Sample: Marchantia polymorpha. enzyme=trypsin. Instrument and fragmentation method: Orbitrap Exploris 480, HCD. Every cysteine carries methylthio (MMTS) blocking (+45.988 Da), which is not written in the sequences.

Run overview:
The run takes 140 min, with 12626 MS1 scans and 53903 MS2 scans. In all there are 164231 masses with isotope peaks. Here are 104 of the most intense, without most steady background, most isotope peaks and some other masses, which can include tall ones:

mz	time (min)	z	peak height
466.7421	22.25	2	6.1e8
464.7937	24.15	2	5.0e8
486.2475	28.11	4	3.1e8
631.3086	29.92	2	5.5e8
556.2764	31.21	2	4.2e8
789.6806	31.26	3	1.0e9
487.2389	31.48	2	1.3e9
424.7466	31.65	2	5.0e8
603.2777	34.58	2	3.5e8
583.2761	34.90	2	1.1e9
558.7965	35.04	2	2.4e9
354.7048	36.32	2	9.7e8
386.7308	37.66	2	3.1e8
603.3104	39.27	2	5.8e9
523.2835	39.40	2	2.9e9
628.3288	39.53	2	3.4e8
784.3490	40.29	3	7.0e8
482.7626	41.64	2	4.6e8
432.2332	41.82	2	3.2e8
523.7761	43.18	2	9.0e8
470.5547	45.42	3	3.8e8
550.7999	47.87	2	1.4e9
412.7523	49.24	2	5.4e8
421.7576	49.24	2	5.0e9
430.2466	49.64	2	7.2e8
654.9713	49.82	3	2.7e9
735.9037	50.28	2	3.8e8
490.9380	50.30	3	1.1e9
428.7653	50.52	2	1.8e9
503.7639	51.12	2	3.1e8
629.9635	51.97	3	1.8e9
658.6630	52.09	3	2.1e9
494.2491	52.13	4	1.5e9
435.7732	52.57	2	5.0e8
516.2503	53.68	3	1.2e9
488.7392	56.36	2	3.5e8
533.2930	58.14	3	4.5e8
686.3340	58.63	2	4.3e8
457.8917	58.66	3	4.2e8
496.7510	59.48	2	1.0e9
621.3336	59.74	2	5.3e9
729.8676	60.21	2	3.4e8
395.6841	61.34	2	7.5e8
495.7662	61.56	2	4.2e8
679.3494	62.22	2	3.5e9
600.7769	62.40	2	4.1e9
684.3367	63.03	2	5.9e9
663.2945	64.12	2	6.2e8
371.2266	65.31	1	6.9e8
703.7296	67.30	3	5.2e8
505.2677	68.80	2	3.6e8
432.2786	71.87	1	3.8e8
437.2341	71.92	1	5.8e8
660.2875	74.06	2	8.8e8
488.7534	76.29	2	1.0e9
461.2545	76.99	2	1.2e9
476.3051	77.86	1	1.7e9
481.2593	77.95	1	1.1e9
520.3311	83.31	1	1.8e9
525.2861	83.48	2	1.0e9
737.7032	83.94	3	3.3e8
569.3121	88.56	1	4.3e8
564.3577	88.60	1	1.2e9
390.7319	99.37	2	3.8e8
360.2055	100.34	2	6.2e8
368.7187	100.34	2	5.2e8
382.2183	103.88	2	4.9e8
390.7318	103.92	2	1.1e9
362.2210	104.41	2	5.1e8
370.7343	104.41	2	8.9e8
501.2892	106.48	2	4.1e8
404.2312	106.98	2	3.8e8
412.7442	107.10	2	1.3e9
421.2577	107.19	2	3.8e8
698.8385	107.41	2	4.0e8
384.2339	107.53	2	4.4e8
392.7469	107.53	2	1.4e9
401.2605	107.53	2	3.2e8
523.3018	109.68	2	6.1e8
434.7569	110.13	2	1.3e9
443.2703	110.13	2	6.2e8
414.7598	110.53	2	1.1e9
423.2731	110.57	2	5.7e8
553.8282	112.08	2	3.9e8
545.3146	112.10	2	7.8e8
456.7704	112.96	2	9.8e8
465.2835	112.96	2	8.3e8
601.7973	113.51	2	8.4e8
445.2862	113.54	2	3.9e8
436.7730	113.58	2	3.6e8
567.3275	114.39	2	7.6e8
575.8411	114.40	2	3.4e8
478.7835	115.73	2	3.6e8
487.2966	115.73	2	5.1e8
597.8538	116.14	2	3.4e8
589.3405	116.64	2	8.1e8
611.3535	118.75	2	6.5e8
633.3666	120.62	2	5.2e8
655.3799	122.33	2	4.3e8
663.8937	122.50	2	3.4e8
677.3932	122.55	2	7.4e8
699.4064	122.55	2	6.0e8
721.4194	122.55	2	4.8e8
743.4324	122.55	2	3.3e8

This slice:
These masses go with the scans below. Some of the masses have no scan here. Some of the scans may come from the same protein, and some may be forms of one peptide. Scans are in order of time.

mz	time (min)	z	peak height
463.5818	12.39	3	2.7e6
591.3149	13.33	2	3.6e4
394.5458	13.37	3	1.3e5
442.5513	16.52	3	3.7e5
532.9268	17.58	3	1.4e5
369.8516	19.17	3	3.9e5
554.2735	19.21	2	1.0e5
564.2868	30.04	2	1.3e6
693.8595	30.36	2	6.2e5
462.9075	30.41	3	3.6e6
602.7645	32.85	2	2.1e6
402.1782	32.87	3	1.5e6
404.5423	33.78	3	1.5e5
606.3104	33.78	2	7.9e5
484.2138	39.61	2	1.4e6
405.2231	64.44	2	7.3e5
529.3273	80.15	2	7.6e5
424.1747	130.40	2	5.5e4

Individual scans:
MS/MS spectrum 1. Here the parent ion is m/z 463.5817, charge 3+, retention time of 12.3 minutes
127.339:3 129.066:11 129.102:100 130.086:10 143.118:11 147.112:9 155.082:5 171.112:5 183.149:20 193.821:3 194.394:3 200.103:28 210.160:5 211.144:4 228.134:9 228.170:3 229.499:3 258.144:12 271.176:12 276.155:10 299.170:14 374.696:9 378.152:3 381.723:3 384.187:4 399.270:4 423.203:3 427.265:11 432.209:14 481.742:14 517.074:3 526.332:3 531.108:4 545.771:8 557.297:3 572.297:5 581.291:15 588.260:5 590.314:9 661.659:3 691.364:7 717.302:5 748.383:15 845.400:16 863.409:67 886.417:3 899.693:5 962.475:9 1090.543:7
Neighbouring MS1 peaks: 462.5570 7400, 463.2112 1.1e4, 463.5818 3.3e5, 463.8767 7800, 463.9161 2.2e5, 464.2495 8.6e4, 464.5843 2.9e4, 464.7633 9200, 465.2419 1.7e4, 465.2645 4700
What it could be:
1) KVAQLEEDVMVK (prob. 0.30)
2) something unlisted (prob. 0.70)
Protein: Uncharacterized protein (AXG93_2566s1160, A0A176VCS7), if the peptide is right
Assigned peaks: y1 at 147.112, y8 at 962.475, y8^2 at 481.742, y9 at 1090.543, y9^2 at 545.771, y10^2 at 581.291, b2 at 228.170, b4 at 427.265, b10^2 at 572.297, y1-18 at 129.102, y1-17 at 130.086, b2-18 at 210.160, b2-17 at 211.144, a4 at 399.270

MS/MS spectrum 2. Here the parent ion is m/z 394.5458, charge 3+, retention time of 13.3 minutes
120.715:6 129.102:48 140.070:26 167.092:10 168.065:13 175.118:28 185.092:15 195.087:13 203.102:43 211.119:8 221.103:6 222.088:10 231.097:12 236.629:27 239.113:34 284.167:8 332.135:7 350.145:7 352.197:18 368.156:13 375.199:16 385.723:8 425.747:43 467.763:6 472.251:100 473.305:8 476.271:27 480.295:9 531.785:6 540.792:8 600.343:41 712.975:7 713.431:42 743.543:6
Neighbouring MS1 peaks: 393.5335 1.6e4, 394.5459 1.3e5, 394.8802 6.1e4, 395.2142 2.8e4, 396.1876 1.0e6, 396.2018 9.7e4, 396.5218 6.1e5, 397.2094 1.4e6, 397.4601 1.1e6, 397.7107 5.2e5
What it could be:
1) TETHLKPAER (prob. 0.99)
Protein: non-specific serine/threonine protein kinase (Mp_5g04500, A0AAF6BEX3)
Assigned peaks: y1 at 175.118, y3 at 375.199, y4 at 472.251, y4^2 at 236.629, y5 at 600.343, y6 at 713.431, y7^2 at 425.747, y7^3 at 284.167, y8^2 at 476.271, y9^2 at 540.792, b2 at 231.097, y9-18^2 at 531.785, a2 at 203.102, TH-28 internal at 211.119, TH-18 internal at 221.103, TH internal at 239.113, ETH-18 internal at 350.145, THL internal at 352.197, ETH internal at 368.156, THLK internal at 480.295

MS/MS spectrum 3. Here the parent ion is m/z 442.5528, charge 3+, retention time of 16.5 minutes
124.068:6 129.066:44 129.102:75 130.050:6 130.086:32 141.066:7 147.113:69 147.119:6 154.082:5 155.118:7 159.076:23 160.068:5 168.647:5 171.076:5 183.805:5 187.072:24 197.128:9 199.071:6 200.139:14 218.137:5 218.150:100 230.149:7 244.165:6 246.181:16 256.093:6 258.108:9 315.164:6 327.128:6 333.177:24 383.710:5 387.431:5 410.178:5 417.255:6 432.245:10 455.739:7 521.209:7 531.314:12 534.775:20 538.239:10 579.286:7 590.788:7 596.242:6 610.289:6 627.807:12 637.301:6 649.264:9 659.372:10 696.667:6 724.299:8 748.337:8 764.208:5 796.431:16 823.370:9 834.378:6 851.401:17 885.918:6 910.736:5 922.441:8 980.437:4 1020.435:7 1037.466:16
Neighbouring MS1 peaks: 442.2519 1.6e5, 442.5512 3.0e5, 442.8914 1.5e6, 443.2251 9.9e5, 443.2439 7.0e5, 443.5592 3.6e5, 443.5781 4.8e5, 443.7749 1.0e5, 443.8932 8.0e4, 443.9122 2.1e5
What it could be:
1) AGESANHQVVDAK (prob. 0.99)
Protein: BHLH domain-containing protein (AXG93_2535s1030, A0A176WSC2)
Assigned peaks: y1 at 147.113, y2 at 218.150, y3 at 333.177, y4 at 432.245, y5 at 531.314, y6 at 659.372, y7 at 796.431, y8^2 at 455.739, y10^2 at 534.775, y12^2 at 627.807, b2 at 129.066, b3 at 258.108, y1-18 at 129.102, y1-17 at 130.086, y2-18 at 200.139, y3-18 at 315.164, y11-17^2 at 590.788, b4-18 at 327.128, b7-18 at 649.264, SA-18 internal at 141.066, SA internal at 159.076, GE internal at 187.072, SANH internal at 410.178

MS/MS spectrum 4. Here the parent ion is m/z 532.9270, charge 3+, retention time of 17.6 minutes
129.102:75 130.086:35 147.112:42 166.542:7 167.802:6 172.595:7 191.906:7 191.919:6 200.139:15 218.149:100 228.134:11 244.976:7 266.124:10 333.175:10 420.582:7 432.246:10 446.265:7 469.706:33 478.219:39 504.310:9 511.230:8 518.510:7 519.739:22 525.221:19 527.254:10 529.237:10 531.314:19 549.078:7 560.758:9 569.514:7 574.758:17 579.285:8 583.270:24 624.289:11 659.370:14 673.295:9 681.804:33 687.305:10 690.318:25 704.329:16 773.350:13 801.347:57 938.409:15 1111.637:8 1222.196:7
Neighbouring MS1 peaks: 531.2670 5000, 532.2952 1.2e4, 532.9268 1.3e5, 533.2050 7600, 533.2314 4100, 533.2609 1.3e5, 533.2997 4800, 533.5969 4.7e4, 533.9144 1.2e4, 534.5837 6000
Relative to scan 3, this peptide measures about 271.12 Da heavier. Shared peaks include that scan's y1, y2, y3, y4, y5 and y6. Moved by the same mass: that scan's b3 to 529.237 (b5 here).
What it could be:
1) DRAGESANHQVVDAK (prob. 0.99)
Protein: BHLH domain-containing protein (AXG93_2535s1030, A0A176WSC2)
Assigned peaks: y1 at 147.112, y2 at 218.149, y3 at 333.175, y4 at 432.246, y5 at 531.314, y6 at 659.370, b5 at 529.237, b7 at 687.305, b8 at 801.347, b9 at 938.409, b9^2 at 469.706, b11^2 at 583.270, b13^2 at 690.318, y1-18 at 129.102, y1-17 at 130.086, y2-18 at 200.139, b5-18 at 511.230, b10-17^2 at 525.221, b11-17^2 at 574.758, b12-17^2 at 624.289, b13-17^2 at 681.804, a8 at 773.350, precursor-17^3 at 527.254, QV internal at 228.134, HQ internal at 266.124

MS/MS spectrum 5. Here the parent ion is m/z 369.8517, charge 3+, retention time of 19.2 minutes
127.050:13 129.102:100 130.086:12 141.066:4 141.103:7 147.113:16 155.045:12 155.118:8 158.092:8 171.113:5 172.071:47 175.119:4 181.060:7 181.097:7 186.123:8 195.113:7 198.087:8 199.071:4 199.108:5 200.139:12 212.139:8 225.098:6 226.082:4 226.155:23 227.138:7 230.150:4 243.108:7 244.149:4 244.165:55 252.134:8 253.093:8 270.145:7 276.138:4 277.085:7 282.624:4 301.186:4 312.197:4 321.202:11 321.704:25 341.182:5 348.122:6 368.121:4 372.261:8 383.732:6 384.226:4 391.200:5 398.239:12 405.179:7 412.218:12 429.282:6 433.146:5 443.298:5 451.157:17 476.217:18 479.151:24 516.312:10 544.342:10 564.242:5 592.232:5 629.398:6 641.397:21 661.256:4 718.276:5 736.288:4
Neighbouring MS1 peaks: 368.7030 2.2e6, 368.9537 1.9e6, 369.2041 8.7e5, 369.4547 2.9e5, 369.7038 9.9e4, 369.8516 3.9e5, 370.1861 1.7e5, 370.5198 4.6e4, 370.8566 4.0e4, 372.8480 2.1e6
What it could be:
1) [Gln->pyro-Glu]-QDDHLSGKPK (prob. 0.99)
Protein: non-specific serine/threonine protein kinase (Mp_5g04500, A0AAF6BEX3)
Assigned peaks: y1 at 147.113, y2 at 244.165, y3 at 372.261, y4 at 429.282, y5 at 516.312, y6 at 629.398, y7^2 at 383.732, b4 at 479.151, b5 at 592.232, b7 at 736.288, y1-18 at 129.102, y1-17 at 130.086, y2-18 at 226.155, y2-17 at 227.138, b6-18 at 661.256, b7-18 at 718.276, a2 at 199.071, a4 at 451.157, a5 at 564.242, DDH internal at 368.121
Further peaks fit a co-eluting peptide: KM[Oxidation]EALGNAPTAKPK (4+), giving b2 at 276.138, b3 at 405.179, y4 at 443.298, b4 at 476.217, y5 at 544.342, y6 at 641.397

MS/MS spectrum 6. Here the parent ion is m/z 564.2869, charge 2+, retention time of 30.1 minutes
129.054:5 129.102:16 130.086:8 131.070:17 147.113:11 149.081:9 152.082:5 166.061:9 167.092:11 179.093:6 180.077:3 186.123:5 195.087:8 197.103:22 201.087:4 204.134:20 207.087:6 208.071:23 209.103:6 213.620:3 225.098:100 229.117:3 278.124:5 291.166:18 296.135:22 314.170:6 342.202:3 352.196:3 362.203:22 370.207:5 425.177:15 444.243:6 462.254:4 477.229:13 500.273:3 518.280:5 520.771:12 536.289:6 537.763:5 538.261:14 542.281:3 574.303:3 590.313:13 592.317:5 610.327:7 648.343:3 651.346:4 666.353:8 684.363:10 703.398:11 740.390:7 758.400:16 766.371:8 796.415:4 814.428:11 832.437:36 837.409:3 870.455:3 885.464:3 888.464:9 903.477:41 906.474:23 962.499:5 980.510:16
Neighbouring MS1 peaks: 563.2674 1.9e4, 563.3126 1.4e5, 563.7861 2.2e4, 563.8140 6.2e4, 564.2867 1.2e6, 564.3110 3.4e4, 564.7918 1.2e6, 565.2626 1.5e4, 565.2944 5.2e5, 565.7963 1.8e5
What it could be:
1) SHAEILDASGK (prob. 0.99)
Protein: Aminomethyltransferase, mitochondrial (AXG93_1474s1190, A0A176WBQ4)
Assigned peaks: y1 at 147.113, y2 at 204.134, y3 at 291.166, y4 at 362.203, y5 at 477.229, y6 at 590.313, y7 at 703.398, y8 at 832.437, y9 at 903.477, y10^2 at 520.771, b2 at 225.098, b3 at 296.135, b4 at 425.177, b5 at 538.261, b6 at 651.346, b7 at 766.371, b8 at 837.409, y1-18 at 129.102, y1-17 at 130.086, y2-18 at 186.123, y8-18 at 814.428, y9-18 at 885.464, b2-18 at 207.087, b3-18 at 278.124, a2 at 197.103, AE internal at 201.087, HA internal at 209.103, LD internal at 229.117, AEI internal at 314.170, ILD internal at 342.202

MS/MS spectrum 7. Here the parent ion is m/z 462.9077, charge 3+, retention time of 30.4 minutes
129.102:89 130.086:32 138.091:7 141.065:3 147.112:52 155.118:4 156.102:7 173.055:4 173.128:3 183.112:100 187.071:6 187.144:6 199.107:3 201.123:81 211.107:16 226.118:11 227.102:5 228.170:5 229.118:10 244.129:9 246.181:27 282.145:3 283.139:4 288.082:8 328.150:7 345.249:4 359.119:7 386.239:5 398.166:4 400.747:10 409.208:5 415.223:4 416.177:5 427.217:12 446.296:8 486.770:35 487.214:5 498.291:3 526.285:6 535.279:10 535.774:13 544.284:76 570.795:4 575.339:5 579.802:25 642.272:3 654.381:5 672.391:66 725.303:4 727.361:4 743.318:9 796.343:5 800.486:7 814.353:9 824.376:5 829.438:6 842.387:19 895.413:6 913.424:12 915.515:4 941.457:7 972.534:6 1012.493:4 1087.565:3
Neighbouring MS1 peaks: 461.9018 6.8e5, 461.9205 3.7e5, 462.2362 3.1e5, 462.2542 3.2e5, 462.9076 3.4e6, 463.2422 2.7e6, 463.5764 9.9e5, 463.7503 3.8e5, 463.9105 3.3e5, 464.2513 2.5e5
What it could be:
1) EVAN[Deamidated]GDKPETVVK (prob. 0.99)
Protein: Small-subunit processome Utp12 domain-containing protein (AXG93_1278s1160, A0A176WUH9)
Assigned peaks: y1 at 147.112, y2 at 246.181, y3 at 345.249, y3^2 at 173.128, y4 at 446.296, y5 at 575.339, y6 at 672.391, y7 at 800.486, y7^2 at 400.747, y8 at 915.515, y9 at 972.534, y9^2 at 486.770, y10 at 1087.565, y10^2 at 544.284, y11^2 at 579.802, b2 at 229.118, y1-18 at 129.102, y1-17 at 130.086, y2-18 at 228.170, y6-18 at 654.381, y10-18^2 at 535.279, y10-17^2 at 535.774, y11-18^2 at 570.795, b2-18 at 211.107, b3-18 at 282.145, a2 at 201.123, N[Deamidated]G internal at 173.055, AN[Deamidated] internal at 187.071, PE-28 internal at 199.107, PE internal at 227.102, DK internal at 244.129, N[Deamidated]GD internal at 288.082, PET internal at 328.150, AN[Deamidated]GD internal at 359.119, N[Deamidated]GDK internal at 416.177, PETV internal at 427.217, PETVV internal at 526.285

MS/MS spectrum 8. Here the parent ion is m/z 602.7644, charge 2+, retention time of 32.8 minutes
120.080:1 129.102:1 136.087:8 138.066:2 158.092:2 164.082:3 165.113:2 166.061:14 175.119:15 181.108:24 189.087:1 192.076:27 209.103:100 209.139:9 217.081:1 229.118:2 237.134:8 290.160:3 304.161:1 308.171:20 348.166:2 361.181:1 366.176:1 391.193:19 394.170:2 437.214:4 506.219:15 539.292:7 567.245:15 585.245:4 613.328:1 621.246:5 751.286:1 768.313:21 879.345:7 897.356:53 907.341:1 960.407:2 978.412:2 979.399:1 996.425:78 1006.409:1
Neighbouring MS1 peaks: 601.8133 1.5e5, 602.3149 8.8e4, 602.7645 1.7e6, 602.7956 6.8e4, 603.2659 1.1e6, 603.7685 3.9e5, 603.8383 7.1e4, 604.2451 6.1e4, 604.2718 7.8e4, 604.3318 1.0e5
What it could be:
1) AHVEFDDSER (prob. 0.99)
Protein: Small-subunit processome Utp12 domain-containing protein (AXG93_1278s1160, A0A176WUH9)
Assigned peaks: y1 at 175.119, y2 at 304.161, y3 at 391.193, y4 at 506.219, y5 at 621.246, y6 at 768.313, y7 at 897.356, y8 at 996.425, y9^2 at 567.245, b2 at 209.103, b3 at 308.171, b4 at 437.214, y1-17 at 158.092, y6-17 at 751.286, y7-18 at 879.345, y8-18 at 978.412, y8-17 at 979.399, b3-18 at 290.160, a2 at 181.108, SE-28 internal at 189.087, HV-28 internal at 209.139, SE internal at 217.081, VE internal at 229.118, HV internal at 237.134, HVE-18 internal at 348.166, HVE internal at 366.176, imm(F) at 120.080

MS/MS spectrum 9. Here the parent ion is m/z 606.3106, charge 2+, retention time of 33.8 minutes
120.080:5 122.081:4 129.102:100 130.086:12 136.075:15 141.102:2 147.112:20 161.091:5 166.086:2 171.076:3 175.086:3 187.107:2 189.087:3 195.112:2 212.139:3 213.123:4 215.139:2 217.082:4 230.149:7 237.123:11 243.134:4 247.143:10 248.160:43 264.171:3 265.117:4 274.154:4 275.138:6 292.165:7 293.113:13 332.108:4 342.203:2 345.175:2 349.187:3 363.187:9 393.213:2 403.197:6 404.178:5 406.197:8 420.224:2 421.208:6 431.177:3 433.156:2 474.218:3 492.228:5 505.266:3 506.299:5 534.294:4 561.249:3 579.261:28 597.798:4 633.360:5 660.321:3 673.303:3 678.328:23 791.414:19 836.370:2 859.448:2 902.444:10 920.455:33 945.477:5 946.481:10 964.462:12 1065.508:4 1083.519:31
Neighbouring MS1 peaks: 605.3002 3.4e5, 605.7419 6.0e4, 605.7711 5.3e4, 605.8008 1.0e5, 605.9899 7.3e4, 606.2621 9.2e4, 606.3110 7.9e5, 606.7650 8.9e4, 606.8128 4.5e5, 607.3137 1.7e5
What it could be:
1) KYEIVSEDTK (prob. 0.99)
Protein: Metallo-beta-lactamase domain-containing protein (Mp_3g10830, A0AAF6AZH6)
Assigned peaks: y1 at 147.112, y2 at 248.160, y3 at 363.187, y4 at 492.228, y5 at 579.261, y6 at 678.328, y7 at 791.414, y8 at 920.455, y9 at 1083.519, b2 at 292.165, b3 at 421.208, b4 at 534.294, b5 at 633.360, b8 at 964.462, b9 at 1065.508, y1-18 at 129.102, y1-17 at 130.086, y2-18 at 230.149, y3-18 at 345.175, y4-18 at 474.218, y5-18 at 561.249, y6-18 at 660.321, y8-18 at 902.444, b2-18 at 274.154, b2-17 at 275.138, b3-18 at 403.197, b3-17 at 404.178, a2 at 264.171, a3 at 393.213, a4 at 506.299, precursor-17^2 at 597.798, VS internal at 187.107, SE-28 internal at 189.087, EI-28 internal at 215.139, SE internal at 217.082, EI internal at 243.134, YE-28 internal at 265.117, YE internal at 293.113, SED internal at 332.108, EIV internal at 342.203, YEI internal at 406.197, VSED internal at 431.177, SEDT internal at 433.156, YEIV internal at 505.266, imm(Y) at 136.075

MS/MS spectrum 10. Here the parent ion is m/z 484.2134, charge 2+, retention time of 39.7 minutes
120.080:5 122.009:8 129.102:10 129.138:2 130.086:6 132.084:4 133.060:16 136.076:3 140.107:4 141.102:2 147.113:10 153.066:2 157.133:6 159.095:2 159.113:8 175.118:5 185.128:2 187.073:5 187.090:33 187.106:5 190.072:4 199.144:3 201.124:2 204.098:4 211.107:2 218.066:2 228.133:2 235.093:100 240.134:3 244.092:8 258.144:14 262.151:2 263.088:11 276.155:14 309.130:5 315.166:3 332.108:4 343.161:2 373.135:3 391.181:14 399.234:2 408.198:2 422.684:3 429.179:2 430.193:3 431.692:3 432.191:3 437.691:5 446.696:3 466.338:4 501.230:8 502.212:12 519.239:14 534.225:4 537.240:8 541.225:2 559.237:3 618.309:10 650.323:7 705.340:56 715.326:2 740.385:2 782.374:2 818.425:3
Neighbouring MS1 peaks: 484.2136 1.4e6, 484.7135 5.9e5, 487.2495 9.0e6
What it could be:
1) CLSVQDEK (prob. 0.99)
Protein: Small-subunit processome Utp12 domain-containing protein (AXG93_1278s1160, A0A176WUH9)
Assigned peaks: y1 at 147.113, y2 at 276.155, y3 at 391.181, y4 at 519.239, y5 at 618.309, y6 at 705.340, y7 at 818.425, b2 at 263.088, y1-18 at 129.102, y1-17 at 130.086, y2-18 at 258.144, y4-18 at 501.230, y4-17 at 502.212, b3-18 at 332.108, b5-18 at 559.237, a1 at 122.009, a2 at 235.093, SV-28 internal at 159.113, SV internal at 187.106, LS internal at 201.124, VQ internal at 228.133, QD internal at 244.092, SVQ internal at 315.166, VQD internal at 343.161, QDE internal at 373.135, SVQD internal at 430.193

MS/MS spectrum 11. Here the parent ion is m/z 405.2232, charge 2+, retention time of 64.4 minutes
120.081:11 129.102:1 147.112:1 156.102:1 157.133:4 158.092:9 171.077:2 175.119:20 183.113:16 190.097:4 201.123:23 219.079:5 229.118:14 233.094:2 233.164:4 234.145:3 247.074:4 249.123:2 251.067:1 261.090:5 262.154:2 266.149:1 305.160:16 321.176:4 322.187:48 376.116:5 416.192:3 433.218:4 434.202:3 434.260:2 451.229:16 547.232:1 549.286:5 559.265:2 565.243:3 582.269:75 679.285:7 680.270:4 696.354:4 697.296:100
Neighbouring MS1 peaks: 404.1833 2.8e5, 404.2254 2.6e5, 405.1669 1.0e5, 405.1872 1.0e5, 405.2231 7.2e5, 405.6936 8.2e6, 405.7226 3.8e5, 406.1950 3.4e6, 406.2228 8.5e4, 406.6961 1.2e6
What it could be:
1) LFDLSSK (prob. 0.90)
Protein: Small-subunit processome Utp12 domain-containing protein (AXG93_1278s1160, A0A176WUH9)
Assigned peaks: y1 at 147.112, y2 at 234.145, y3 at 321.176, y4 at 434.260, y5 at 549.286, y6 at 696.354, y1-18 at 129.102, a2 at 233.164, imm(F) at 120.081

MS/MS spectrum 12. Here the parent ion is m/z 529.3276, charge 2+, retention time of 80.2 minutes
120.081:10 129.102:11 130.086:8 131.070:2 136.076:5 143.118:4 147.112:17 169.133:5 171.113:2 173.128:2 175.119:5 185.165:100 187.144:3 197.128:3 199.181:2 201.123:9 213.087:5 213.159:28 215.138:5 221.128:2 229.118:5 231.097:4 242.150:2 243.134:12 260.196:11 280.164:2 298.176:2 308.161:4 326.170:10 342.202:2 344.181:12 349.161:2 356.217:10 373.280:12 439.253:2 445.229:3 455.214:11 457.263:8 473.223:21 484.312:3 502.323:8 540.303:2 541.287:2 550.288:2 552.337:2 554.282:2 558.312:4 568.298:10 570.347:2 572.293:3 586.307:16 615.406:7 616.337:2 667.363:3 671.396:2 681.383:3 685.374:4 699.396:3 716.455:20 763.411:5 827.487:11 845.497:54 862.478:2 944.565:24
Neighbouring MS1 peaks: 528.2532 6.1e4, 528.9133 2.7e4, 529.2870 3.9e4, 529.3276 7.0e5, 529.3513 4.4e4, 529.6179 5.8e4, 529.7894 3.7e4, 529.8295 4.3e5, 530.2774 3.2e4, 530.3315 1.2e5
What it could be:
1) IVETLELIK (prob. 0.99)
Protein: Metallo-beta-lactamase domain-containing protein (Mp_3g10830, A0AAF6AZH6)
Assigned peaks: y1 at 147.112, y2 at 260.196, y3 at 373.280, y4 at 502.323, y5 at 615.406, y6 at 716.455, y7 at 845.497, y8 at 944.565, b2 at 213.159, b3 at 342.202, b6 at 685.374, y1-18 at 129.102, y1-17 at 130.086, y4-18 at 484.312, y7-18 at 827.487, b6-18 at 667.363, a2 at 185.165, TL-28 internal at 187.144, TL-18 internal at 197.128, VE-28 internal at 201.123, ET-18 internal at 213.087, TL internal at 215.138, VE internal at 229.118, ET internal at 231.097, LE internal at 243.134, ETL-18 internal at 326.170, ETL internal at 344.181, LEL internal at 356.217, TLEL internal at 457.263, ETLE internal at 473.223

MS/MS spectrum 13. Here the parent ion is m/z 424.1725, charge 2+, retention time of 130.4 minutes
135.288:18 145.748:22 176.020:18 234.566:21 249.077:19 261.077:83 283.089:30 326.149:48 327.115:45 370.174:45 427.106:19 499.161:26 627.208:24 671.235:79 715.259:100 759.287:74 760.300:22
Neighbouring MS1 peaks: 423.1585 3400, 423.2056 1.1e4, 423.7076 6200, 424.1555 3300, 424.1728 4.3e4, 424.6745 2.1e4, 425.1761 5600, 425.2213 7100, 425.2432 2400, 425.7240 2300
What it could be: none found

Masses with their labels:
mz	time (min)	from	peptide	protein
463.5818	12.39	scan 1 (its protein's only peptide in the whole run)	KVAQLEEDVMVK (only a guess)	Uncharacterized protein (A0A176VCS7), if the peptide is right (rests on one peptide)
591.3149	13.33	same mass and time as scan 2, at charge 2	TETHLKPAER	non-specific serine/threonine protein kinase (A0AAF6BEX3)
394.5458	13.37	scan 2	TETHLKPAER	non-specific serine/threonine protein kinase (A0AAF6BEX3)
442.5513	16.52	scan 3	AGESANHQVVDAK	BHLH domain-containing protein (A0A176WSC2)
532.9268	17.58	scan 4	DRAGESANHQVVDAK	BHLH domain-containing protein (A0A176WSC2)
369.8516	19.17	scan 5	[Gln->pyro-Glu]-QDDHLSGKPK	non-specific serine/threonine protein kinase (A0AAF6BEX3)
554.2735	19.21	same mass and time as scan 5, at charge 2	[Gln->pyro-Glu]-QDDHLSGKPK	non-specific serine/threonine protein kinase (A0AAF6BEX3)
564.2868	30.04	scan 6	SHAEILDASGK	Aminomethyltransferase, mitochondrial (A0A176WBQ4)
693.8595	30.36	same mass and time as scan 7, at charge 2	EVAN[Deamidated]GDKPETVVK	Small-subunit processome Utp12 domain-containing protein (A0A176WUH9)
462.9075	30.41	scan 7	EVAN[Deamidated]GDKPETVVK	Small-subunit processome Utp12 domain-containing protein (A0A176WUH9)
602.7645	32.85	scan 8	AHVEFDDSER	Small-subunit processome Utp12 domain-containing protein (A0A176WUH9)
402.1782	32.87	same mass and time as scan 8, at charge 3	AHVEFDDSER	Small-subunit processome Utp12 domain-containing protein (A0A176WUH9)
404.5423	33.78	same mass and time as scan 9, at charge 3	KYEIVSEDTK	Metallo-beta-lactamase domain-containing protein (A0AAF6AZH6)
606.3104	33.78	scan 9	KYEIVSEDTK	Metallo-beta-lactamase domain-containing protein (A0AAF6AZH6)
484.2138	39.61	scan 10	CLSVQDEK	Small-subunit processome Utp12 domain-containing protein (A0A176WUH9)
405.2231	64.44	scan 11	LFDLSSK	Small-subunit processome Utp12 domain-containing protein (A0A176WUH9)
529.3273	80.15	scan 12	IVETLELIK	Metallo-beta-lactamase domain-containing protein (A0AAF6AZH6)
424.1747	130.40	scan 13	unassigned	-

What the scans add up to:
- Scans 2 and 5: 2 peptides of non-specific serine/threonine protein kinase (Mp_5g04500, A0AAF6BEX3). These scans cover residues 386-395 and 476-485 of its 921 residues.
- Scans 3 and 4: 2 peptides of BHLH domain-containing protein (AXG93_2535s1030, A0A176WSC2). These scans cover residues 148-162 of its 386 residues.
- Scans 7, 8, 10 and 11: 4 peptides of Small-subunit processome Utp12 domain-containing protein (AXG93_1278s1160, A0A176WUH9). These scans cover residues 186-192, 395-404, 458-470 and 498-505 of its 661 residues.
- Scans 9 and 12: 2 peptides of Metallo-beta-lactamase domain-containing protein (Mp_3g10830, A0AAF6AZH6). These scans cover residues 792-800 and 848-857 of its 895 residues.